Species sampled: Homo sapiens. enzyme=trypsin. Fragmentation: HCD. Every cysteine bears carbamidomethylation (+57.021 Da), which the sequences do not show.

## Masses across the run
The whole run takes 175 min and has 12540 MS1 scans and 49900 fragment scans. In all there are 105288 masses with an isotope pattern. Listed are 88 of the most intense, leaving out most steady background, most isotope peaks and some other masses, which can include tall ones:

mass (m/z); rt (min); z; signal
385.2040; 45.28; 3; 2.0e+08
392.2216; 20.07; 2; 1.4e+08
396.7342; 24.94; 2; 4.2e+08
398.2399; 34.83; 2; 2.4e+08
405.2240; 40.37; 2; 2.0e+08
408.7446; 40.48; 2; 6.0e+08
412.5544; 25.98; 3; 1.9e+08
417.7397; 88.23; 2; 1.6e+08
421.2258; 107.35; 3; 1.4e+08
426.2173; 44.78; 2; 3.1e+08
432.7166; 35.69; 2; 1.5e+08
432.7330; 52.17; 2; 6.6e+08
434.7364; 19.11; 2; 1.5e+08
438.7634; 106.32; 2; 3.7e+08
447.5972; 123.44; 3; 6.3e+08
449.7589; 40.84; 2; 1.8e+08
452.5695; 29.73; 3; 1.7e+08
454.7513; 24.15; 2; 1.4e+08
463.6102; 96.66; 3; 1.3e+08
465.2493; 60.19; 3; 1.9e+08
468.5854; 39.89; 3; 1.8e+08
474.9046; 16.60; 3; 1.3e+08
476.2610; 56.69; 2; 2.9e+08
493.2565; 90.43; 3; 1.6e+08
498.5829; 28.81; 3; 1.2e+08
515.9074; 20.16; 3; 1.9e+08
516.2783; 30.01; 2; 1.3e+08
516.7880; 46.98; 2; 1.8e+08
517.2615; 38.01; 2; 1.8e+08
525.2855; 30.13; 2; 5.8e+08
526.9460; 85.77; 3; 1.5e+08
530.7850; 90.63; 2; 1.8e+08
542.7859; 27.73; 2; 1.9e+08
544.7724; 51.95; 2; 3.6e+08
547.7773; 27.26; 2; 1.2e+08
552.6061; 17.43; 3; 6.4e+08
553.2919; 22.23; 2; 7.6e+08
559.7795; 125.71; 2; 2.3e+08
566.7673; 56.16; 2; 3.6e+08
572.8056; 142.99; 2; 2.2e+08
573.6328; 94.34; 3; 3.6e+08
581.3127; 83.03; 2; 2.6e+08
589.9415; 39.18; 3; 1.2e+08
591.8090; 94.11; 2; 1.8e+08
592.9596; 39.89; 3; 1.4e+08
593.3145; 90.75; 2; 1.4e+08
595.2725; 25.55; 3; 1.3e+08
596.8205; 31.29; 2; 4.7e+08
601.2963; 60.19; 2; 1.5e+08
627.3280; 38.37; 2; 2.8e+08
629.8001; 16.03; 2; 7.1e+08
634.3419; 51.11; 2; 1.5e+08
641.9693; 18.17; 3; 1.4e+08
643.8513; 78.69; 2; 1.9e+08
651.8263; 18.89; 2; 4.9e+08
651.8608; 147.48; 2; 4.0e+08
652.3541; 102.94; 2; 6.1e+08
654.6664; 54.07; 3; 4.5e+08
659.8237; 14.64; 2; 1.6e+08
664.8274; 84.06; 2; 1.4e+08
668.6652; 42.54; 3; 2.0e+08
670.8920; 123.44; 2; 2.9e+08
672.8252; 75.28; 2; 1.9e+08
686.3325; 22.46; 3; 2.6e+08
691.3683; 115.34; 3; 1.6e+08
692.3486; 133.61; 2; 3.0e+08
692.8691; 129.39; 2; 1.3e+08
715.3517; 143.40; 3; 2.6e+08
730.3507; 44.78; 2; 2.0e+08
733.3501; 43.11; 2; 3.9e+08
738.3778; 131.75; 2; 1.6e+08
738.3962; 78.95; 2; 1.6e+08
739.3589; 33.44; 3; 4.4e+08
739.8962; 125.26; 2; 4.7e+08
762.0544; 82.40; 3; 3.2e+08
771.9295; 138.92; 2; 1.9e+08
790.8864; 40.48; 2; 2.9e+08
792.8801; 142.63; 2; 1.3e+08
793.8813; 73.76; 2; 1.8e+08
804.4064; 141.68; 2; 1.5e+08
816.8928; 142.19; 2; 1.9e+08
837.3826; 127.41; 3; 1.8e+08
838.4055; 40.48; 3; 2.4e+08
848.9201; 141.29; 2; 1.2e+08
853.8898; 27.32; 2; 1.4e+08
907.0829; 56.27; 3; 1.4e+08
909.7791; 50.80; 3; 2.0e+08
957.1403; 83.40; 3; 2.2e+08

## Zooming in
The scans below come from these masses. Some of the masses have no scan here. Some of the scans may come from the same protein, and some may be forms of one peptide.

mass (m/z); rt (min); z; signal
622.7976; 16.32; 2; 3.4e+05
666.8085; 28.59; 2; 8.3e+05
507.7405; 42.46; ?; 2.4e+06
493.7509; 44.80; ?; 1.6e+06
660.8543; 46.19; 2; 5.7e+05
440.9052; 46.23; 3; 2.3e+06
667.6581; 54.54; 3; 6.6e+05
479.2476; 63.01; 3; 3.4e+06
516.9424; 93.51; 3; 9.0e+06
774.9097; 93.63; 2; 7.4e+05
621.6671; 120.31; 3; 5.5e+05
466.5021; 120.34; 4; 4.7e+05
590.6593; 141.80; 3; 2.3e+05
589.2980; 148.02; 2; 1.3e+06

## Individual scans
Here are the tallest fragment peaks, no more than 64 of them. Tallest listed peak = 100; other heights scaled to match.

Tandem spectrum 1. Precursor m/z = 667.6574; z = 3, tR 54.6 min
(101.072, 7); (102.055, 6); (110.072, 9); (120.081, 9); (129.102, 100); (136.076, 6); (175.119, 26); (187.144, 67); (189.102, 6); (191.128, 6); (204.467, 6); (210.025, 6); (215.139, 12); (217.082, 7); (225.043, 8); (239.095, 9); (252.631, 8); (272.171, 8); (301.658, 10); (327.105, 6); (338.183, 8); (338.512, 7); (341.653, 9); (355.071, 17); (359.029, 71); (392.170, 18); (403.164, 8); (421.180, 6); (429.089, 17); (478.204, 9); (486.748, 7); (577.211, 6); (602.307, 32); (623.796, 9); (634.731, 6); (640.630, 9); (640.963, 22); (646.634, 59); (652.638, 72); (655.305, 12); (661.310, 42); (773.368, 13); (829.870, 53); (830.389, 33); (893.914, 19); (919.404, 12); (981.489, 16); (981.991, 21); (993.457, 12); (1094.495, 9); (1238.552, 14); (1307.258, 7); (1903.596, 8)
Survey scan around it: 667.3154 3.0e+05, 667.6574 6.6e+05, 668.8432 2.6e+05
Peak identities: y1 at 175.119; y3 at 392.170; y5 at 602.307; y5²⁺ at 301.658; y7 at 773.368; y8 at 830.389; y9 at 993.457; y10 at 1094.495; y12 at 1238.552; y16²⁺ at 829.870; y17²⁺ at 893.914; b2 at 215.139; a2 at 187.144; int. PGEH at 421.180; int. PGEHG at 478.204; imm E at 102.055; imm H at 110.072; imm Y at 136.076
Putative peptide: TIKPGEHGSTYGGNPLGCR
Confidence in the match: 99%

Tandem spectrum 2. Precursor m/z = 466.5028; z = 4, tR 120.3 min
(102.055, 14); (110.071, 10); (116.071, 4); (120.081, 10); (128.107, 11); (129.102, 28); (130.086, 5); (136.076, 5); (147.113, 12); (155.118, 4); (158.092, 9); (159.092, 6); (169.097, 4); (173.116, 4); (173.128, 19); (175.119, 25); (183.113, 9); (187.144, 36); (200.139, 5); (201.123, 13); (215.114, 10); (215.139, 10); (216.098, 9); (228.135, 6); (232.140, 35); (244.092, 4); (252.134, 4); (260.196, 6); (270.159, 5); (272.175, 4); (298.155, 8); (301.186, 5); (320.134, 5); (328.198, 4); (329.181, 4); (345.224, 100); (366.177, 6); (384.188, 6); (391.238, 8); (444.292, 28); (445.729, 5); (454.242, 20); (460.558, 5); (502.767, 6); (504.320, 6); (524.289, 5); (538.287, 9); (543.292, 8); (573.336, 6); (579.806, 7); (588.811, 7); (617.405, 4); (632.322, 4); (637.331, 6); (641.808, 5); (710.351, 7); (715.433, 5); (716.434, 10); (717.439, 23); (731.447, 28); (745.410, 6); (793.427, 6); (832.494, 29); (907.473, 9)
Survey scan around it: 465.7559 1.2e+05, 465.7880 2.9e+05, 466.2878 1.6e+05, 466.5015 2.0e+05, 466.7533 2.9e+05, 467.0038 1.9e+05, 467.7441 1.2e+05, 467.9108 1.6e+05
Peak identities: y1 at 175.119; y2 at 232.140; y3 at 345.224; y3²⁺ at 173.116; y4 at 444.292; y5 at 573.336; b2²⁺ at 158.092; b4 at 543.292; b6 at 793.427; b7 at 907.473; b7²⁺ at 454.242; b8²⁺ at 502.767; b9²⁺ at 538.287; b10²⁺ at 588.811; b12²⁺ at 710.351; y2-NH3 at 215.114; y3-NH3 at 328.198; b2-NH3 at 298.155; b7-NH3²⁺ at 445.729; b10-H2O²⁺ at 579.806; int. PA at 169.097; int. TN at 216.098; int. NE at 244.092; int. DIH at 366.177; int. NPAT at 384.188; imm E at 102.055; imm H at 110.071; imm W at 159.092
Putative peptide: KWIDIHNPATNEVIGR
Confidence in the match: 99%

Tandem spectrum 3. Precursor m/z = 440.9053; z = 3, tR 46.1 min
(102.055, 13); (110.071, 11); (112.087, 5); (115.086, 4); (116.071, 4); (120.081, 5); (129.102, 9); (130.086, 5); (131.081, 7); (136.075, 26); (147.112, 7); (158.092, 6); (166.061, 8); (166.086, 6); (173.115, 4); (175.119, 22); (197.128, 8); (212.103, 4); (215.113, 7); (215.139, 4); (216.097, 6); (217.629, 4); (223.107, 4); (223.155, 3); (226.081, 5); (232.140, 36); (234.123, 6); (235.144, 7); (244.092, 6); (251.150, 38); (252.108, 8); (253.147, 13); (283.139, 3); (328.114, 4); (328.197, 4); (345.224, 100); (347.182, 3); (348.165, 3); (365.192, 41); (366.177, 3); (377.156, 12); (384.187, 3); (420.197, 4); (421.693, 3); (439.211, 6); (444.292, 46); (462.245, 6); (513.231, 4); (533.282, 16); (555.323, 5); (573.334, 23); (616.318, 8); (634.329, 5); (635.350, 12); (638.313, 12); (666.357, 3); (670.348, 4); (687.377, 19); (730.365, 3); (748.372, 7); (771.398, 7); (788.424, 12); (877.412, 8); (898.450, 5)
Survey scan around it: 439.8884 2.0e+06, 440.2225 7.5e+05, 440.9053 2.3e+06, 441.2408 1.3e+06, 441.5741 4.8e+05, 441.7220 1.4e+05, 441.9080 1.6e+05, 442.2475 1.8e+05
Relative to scan 2, this peptide measures about 542.29 Da lighter. The peaks in common include scan 2's y1, y2, y3, y3²⁺, y4 and y5. Shifted by that mass, divided by the ion's charge: that scan's b7 to 365.192 (b3 here), b12²⁺ to 439.211 (b8²⁺ here).
Peak identities: y1 at 175.119; y2 at 232.140; y3 at 345.224; y3²⁺ at 173.115; y4 at 444.292; y5 at 573.334; y6 at 687.377; y7 at 788.424; b2 at 251.150; b3 at 365.192; b4 at 462.245; b5 at 533.282; b6 at 634.329; b7 at 748.372; b8 at 877.412; b8²⁺ at 439.211; y1-NH3 at 158.092; y2-NH3 at 215.113; y3-NH3 at 328.197; y5-H2O at 555.323; y6-NH3 at 670.348; y7-NH3 at 771.398; b3-H2O at 347.182; b3-NH3 at 348.165; b6-H2O at 616.318; b7-H2O at 730.365; b7-NH3²⁺ at 366.177; a2 at 223.155; int. NP at 212.103; int. TN at 216.097; int. NE-H2O at 226.081; int. NE at 244.092; int. HN at 252.108; int. NPA at 283.139; int. NPAT at 384.187; int. HNPA at 420.197; int. PATNE at 513.231; imm E at 102.055; imm H at 110.071; imm R-NH3 at 112.087
Putative peptide: IHNPATNEVIGR
Confidence in the match: 99%

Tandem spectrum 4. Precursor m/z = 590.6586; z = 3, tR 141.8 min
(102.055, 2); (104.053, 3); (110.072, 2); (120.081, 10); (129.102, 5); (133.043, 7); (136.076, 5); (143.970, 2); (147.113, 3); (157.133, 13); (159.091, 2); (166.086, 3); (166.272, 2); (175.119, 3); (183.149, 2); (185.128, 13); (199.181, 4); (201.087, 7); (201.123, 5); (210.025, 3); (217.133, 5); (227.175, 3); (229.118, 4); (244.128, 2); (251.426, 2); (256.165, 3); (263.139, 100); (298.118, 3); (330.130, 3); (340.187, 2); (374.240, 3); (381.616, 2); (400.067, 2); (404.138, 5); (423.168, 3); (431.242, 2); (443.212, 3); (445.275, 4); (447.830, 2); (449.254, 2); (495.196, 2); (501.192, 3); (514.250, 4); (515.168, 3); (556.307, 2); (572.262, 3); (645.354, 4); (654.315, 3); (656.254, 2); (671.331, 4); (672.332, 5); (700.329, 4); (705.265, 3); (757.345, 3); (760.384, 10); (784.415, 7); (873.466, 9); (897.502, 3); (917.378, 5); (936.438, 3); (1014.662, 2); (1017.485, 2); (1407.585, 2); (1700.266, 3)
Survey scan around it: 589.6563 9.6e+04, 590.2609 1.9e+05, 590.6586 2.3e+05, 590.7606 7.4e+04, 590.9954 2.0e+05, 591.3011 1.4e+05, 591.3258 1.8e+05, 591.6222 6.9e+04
Peak identities: y1 at 147.113; y3 at 374.240; y4 at 445.275; y6 at 645.354; y7 at 760.384; y8 at 873.466; b2 at 229.118; b6 at 671.331; b7 at 784.415; b8 at 897.502; b8²⁺ at 449.254; y1-H2O at 129.102; y5-H2O at 556.307; b3-NH3 at 340.187; b6-NH3 at 654.315; a2 at 201.123; imm E at 102.055
Putative peptide: DLKAENLLLDAEANIK
Confidence in the match: 99%

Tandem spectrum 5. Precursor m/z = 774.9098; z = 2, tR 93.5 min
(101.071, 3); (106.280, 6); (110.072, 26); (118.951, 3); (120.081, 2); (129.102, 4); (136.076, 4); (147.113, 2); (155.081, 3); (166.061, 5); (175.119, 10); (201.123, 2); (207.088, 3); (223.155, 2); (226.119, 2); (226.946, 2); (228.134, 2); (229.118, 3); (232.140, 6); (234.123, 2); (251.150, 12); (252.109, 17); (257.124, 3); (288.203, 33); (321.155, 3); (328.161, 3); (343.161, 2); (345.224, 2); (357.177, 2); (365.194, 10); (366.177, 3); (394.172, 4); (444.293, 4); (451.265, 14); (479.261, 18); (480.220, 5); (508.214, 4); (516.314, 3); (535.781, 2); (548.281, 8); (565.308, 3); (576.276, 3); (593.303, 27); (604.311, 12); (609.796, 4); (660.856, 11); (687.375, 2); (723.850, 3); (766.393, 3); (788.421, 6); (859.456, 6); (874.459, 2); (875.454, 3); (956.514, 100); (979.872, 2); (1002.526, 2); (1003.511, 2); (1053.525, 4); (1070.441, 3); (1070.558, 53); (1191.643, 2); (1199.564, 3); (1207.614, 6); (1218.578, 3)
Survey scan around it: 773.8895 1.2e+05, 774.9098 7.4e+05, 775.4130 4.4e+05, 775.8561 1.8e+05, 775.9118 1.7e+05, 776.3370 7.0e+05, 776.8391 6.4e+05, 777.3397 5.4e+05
Relative to scan 3, this peptide measures about 228.11 Da heavier. Recurring here: scan 3's y1, y2, y3, y4, y6 and y7. Shifted by that mass: that scan's b2 to 479.261 (b4 here), b3 to 593.303 (b5 here).
Peak identities: y1 at 175.119; y2 at 232.140; y3 at 345.224; y4 at 444.293; y6 at 687.375; y7 at 788.421; y8 at 859.456; y9 at 956.514; y10 at 1070.558; y10²⁺ at 535.781; y11 at 1207.614; y11²⁺ at 604.311; y12²⁺ at 660.856; b2 at 229.118; b4 at 479.261; b5 at 593.303; y10-NH3 at 1053.525; b5-NH3 at 576.276; a2 at 201.123; a4 at 451.265; a5 at 565.308; p-NH3²⁺ at 766.393; int. IH-CO at 223.155; int. IH at 251.150; int. HN at 252.109; int. NEV at 343.161; int. IHN at 365.194; int. DIH at 366.177; int. DIHN at 480.220; imm H at 110.072
Putative peptide: IDIHNPATNEVIGR
Confidence in the match: 99%

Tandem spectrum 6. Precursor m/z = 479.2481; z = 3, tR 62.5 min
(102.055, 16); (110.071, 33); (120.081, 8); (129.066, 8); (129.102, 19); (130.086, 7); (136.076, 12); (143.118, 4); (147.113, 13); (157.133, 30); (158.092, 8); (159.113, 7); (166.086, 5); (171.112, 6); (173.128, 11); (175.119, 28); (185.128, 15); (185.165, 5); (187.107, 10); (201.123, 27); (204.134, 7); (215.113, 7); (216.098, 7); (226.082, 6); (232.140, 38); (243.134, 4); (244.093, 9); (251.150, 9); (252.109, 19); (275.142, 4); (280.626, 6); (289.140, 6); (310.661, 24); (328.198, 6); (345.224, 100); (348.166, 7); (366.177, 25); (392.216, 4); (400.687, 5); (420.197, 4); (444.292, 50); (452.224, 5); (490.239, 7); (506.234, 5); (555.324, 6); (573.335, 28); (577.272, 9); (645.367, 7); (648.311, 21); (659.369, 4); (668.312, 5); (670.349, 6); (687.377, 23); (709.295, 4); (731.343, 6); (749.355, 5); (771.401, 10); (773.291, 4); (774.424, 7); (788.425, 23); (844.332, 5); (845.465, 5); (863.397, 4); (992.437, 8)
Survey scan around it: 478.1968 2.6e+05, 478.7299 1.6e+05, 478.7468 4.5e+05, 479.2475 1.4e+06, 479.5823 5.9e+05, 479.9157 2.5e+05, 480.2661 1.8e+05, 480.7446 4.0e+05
Compared with scan 5, this peptide measures about 113.08 Da lighter. Recurring here: scan 5's y1, y2, y3, y4, y6 and y7. Moved by the same mass: that scan's b4 to 366.177 (b3 here).
Peak identities: y1 at 175.119; y2 at 232.140; y3 at 345.224; y4 at 444.292; y5 at 573.335; y6 at 687.377; y7 at 788.425; b3 at 366.177; b5 at 577.272; b5²⁺ at 289.140; b6 at 648.311; b7 at 749.355; b8 at 863.397; b9 at 992.437; y1-NH3 at 158.092; y2-NH3 at 215.113; y3-NH3 at 328.198; y5-H2O at 555.324; y6-NH3 at 670.349; y7-NH3 at 771.401; b3-H2O at 348.166; b5-NH3²⁺ at 280.626; b7-H2O at 731.343; a2 at 201.123; int. IG-CO at 143.118; int. IG at 171.112; int. TN at 216.098; int. NE-H2O at 226.082; int. NE at 244.093; int. IH at 251.150; int. HN at 252.109; int. HNPA at 420.197; imm E at 102.055; imm H at 110.071
Putative peptide: DIHNPATNEVIGR
Confidence in the match: 99%

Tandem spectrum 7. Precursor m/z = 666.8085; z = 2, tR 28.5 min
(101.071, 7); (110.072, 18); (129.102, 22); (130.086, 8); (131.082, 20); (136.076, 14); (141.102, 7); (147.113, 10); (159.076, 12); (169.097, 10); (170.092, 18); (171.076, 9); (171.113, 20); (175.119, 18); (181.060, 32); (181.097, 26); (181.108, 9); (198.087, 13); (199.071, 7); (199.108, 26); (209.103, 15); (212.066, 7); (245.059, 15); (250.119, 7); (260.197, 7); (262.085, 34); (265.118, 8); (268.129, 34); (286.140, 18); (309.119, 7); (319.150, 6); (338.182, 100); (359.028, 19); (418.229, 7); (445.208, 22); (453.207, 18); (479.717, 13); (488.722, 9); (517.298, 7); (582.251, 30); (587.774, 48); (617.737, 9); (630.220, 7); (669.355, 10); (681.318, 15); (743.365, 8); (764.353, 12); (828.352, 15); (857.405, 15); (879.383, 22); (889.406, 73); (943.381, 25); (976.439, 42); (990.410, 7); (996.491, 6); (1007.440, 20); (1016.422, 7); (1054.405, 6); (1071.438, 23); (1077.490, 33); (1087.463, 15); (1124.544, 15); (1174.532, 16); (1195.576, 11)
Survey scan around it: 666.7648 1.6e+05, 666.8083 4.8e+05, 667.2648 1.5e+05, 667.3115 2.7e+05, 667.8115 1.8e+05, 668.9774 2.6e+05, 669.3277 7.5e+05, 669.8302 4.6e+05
Peak identities: y1 at 147.113; y2 at 260.197; y4 at 517.298; y7 at 889.406; y7²⁺ at 445.208; y8 at 976.439; y8²⁺ at 488.722; y9 at 1077.490; y10 at 1174.532; y10²⁺ at 587.774; b2 at 159.076; y1-H2O at 129.102; y1-NH3 at 130.086; y8-H2O²⁺ at 479.717; a2 at 131.082; int. PTS-H2O at 268.129; int. PTS at 286.140; int. PCDQE at 630.220; imm Q at 101.071
Putative peptide: SAPTSPCDQEIK
Confidence in the match: 99%

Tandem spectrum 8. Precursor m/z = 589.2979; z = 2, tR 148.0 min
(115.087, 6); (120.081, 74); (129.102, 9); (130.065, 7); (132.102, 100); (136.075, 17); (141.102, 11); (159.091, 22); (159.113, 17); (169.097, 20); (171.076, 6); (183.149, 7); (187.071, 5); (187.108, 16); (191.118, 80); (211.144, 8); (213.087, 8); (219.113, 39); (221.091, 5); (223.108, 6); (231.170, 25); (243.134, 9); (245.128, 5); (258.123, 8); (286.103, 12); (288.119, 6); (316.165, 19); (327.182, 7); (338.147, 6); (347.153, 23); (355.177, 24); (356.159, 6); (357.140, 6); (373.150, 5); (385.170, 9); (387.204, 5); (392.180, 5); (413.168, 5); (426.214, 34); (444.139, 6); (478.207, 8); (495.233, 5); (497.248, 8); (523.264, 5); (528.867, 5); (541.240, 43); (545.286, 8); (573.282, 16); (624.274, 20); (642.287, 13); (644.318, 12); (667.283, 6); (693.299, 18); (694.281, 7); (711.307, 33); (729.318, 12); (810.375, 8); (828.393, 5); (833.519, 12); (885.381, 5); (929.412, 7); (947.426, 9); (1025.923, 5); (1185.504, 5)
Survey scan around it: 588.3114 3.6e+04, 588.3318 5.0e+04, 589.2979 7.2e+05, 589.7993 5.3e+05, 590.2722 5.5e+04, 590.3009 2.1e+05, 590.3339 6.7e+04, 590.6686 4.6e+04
Peak identities: y1 at 132.102; y2 at 231.170; b2 at 219.113; b3 at 316.165; b4 at 387.204; b5 at 573.282; b6 at 644.318; b9 at 947.426; b9-H2O at 929.412; a2 at 191.118; a5 at 545.286; int. PA-CO at 141.102; int. SV-CO at 159.113; int. PA at 169.097; int. AD at 187.071; int. SV at 187.108; int. FP at 245.128; int. AW at 258.123; int. ADT at 288.119; int. PAW at 355.177; int. WAD at 373.150; int. PAWA at 426.214; int. PAWAD at 541.240; int. PAWADT at 642.287; imm F at 120.081; imm W at 159.091
Putative peptide: AFPAWADTSVL
Confidence in the match: 99%

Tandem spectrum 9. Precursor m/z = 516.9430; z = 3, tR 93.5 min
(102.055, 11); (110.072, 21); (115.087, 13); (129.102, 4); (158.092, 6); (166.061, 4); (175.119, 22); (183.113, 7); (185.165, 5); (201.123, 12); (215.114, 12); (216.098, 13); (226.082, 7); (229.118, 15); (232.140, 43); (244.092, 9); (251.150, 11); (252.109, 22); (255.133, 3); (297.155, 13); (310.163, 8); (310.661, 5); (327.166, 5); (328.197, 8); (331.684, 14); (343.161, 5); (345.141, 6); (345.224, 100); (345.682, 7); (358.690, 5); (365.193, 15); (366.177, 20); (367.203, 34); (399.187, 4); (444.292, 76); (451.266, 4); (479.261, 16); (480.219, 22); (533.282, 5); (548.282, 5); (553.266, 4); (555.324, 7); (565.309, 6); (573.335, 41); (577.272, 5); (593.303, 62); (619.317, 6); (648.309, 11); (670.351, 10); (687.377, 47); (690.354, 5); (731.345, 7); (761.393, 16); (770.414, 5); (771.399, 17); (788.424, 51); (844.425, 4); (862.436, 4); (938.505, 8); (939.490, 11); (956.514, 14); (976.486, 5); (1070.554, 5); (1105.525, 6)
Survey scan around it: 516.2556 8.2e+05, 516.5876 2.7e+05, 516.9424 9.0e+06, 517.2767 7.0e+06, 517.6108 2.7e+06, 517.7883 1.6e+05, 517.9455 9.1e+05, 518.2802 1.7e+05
Same neutral mass as scan 5, at another charge and at about the same time. Shared peaks include scan 5's y1, y2, y3, y4, y6, y7, y9 and y10.
Peak identities: y1 at 175.119; y2 at 232.140; y3 at 345.224; y4 at 444.292; y5 at 573.335; y6 at 687.377; y7 at 788.424; y9 at 956.514; y10 at 1070.554; b2 at 229.118; b4 at 479.261; b5 at 593.303; b5²⁺ at 297.155; b6 at 690.354; b6²⁺ at 345.682; b7 at 761.393; b8 at 862.436; b9 at 976.486; b10 at 1105.525; b10²⁺ at 553.266; y1-NH3 at 158.092; y2-NH3 at 215.114; y3-NH3 at 328.197; y5-H2O at 555.324; y6-NH3 at 670.351; y7-H2O at 770.414; y7-NH3 at 771.399; y9-H2O at 938.505; y9-NH3 at 939.490; b8-H2O at 844.425; a2 at 201.123; a4 at 451.266; a5 at 565.309; int. TN at 216.098; int. NE-H2O at 226.082; int. NE at 244.092; int. IH at 251.150; int. HN at 252.109; int. NEV at 343.161; int. TNE at 345.141; int. IHN at 365.193; int. DIH at 366.177; int. DIHN at 480.219; imm E at 102.055; imm H at 110.072
Putative peptide: IDIHNPATNEVIGR
Confidence in the match: 99%

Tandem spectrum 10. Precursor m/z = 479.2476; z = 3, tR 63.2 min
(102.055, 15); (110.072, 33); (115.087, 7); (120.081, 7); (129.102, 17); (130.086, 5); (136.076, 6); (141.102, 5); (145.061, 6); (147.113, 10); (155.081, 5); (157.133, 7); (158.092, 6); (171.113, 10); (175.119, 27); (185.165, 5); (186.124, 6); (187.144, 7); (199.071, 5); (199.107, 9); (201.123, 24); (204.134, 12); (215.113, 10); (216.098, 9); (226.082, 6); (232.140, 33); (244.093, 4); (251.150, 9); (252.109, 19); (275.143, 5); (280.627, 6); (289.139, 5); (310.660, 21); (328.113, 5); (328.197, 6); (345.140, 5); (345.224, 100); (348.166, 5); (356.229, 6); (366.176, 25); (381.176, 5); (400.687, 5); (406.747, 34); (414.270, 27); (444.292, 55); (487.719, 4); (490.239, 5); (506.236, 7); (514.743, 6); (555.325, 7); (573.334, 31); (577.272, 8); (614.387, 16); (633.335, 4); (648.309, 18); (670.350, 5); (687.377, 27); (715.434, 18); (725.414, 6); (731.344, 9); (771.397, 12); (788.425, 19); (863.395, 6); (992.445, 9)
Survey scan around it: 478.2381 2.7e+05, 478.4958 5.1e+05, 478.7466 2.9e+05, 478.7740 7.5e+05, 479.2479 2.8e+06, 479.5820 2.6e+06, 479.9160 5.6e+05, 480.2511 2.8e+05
The same precursor as scan 6. Shared peaks include that scan's b9, y1, y2, y3, y4, y5, y6 and y7.
Peak identities: y1 at 175.119; y2 at 232.140; y3 at 345.224; y4 at 444.292; y5 at 573.334; y6 at 687.377; y7 at 788.425; b3 at 366.176; b5 at 577.272; b5²⁺ at 289.139; b6 at 648.309; b8 at 863.395; b9 at 992.445; y1-NH3 at 158.092; y2-NH3 at 215.113; y3-NH3 at 328.197; y5-H2O at 555.325; y6-NH3 at 670.350; y7-NH3 at 771.397; b3-H2O at 348.166; b5-NH3²⁺ at 280.627; b7-H2O at 731.344; b9-H2O²⁺ at 487.719; a2 at 201.123; int. IG at 171.113; int. TN at 216.098; int. NE-H2O at 226.082; int. NE at 244.093; int. IH at 251.150; int. HN at 252.109; int. TNE at 345.140; imm E at 102.055; imm H at 110.072
Putative peptide: DIHNPATNEVIGR
Confidence in the match: 99%

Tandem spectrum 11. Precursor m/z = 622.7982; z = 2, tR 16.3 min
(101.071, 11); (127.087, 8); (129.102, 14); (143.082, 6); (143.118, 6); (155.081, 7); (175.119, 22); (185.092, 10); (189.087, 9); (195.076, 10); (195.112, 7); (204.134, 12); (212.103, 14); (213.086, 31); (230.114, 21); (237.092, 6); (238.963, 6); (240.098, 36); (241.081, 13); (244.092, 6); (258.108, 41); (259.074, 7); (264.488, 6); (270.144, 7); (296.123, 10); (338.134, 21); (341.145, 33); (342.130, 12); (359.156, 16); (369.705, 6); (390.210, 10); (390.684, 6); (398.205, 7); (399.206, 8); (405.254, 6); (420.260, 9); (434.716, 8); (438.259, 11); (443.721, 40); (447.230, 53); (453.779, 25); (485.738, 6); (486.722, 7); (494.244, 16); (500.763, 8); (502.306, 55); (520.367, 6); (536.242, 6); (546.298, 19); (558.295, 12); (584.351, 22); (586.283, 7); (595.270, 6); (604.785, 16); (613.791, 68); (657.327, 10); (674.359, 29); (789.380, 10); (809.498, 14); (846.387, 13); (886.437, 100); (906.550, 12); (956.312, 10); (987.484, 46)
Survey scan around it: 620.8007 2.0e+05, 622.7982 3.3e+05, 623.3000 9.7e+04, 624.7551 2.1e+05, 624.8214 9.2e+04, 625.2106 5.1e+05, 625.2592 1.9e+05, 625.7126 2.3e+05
Peak identities: y1 at 175.119; y3 at 390.210; y4 at 447.230; y5 at 546.298; y6 at 674.359; y7 at 789.380; y8 at 886.437; y8²⁺ at 443.721; y9 at 987.484; y9²⁺ at 494.244; b2 at 258.108; b3 at 359.156; y6-NH3 at 657.327; y8-H2O²⁺ at 434.716; b2-H2O at 240.098; b2-NH3 at 241.081; b3-H2O at 341.145; b3-NH3 at 342.130; a1 at 101.071; a2 at 230.114; p-H2O²⁺ at 613.791; int. PD-CO at 185.092; int. PD at 213.086; int. DQ at 244.092
Putative peptide: QETPDQVGSQR
Confidence in the match: 99%

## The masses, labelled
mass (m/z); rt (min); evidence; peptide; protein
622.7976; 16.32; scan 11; QETPDQVGSQR; PRKCE
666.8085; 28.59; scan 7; SAPTSPCDQEIK; PRKCE
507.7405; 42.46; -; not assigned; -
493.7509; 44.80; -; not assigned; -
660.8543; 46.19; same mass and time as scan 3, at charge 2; IHNPATNEVIGR; ALDH6A1
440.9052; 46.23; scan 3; IHNPATNEVIGR; ALDH6A1
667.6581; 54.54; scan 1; TIKPGEHGSTYGGNPLGCR; OAT
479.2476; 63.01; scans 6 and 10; DIHNPATNEVIGR; ALDH6A1
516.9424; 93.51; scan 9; IDIHNPATNEVIGR; ALDH6A1
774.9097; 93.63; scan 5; IDIHNPATNEVIGR; ALDH6A1
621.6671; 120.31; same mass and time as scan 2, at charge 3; KWIDIHNPATNEVIGR; ALDH6A1
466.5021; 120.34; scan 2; KWIDIHNPATNEVIGR; ALDH6A1
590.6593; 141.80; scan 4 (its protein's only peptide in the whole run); DLKAENLLLDAEANIK; MARK4 (rests on one peptide)
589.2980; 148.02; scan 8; AFPAWADTSVL; ALDH6A1

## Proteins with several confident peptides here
- Scans 2, 3, 5, 6, 8, 9 and 10: 5 peptides of Methylmalonate-semialdehyde/malonate-semialdehyde dehydrogenase [acylating], mitochondrial (ALDH6A1, Q02252). These scans cover residues 55-70 and 89-99 of its 535 residues.
- Scans 7 and 11: 2 peptides of Protein kinase C epsilon type (PRKCE, Q02156). These scans cover residues 226-236 and 346-357 of its 737 residues.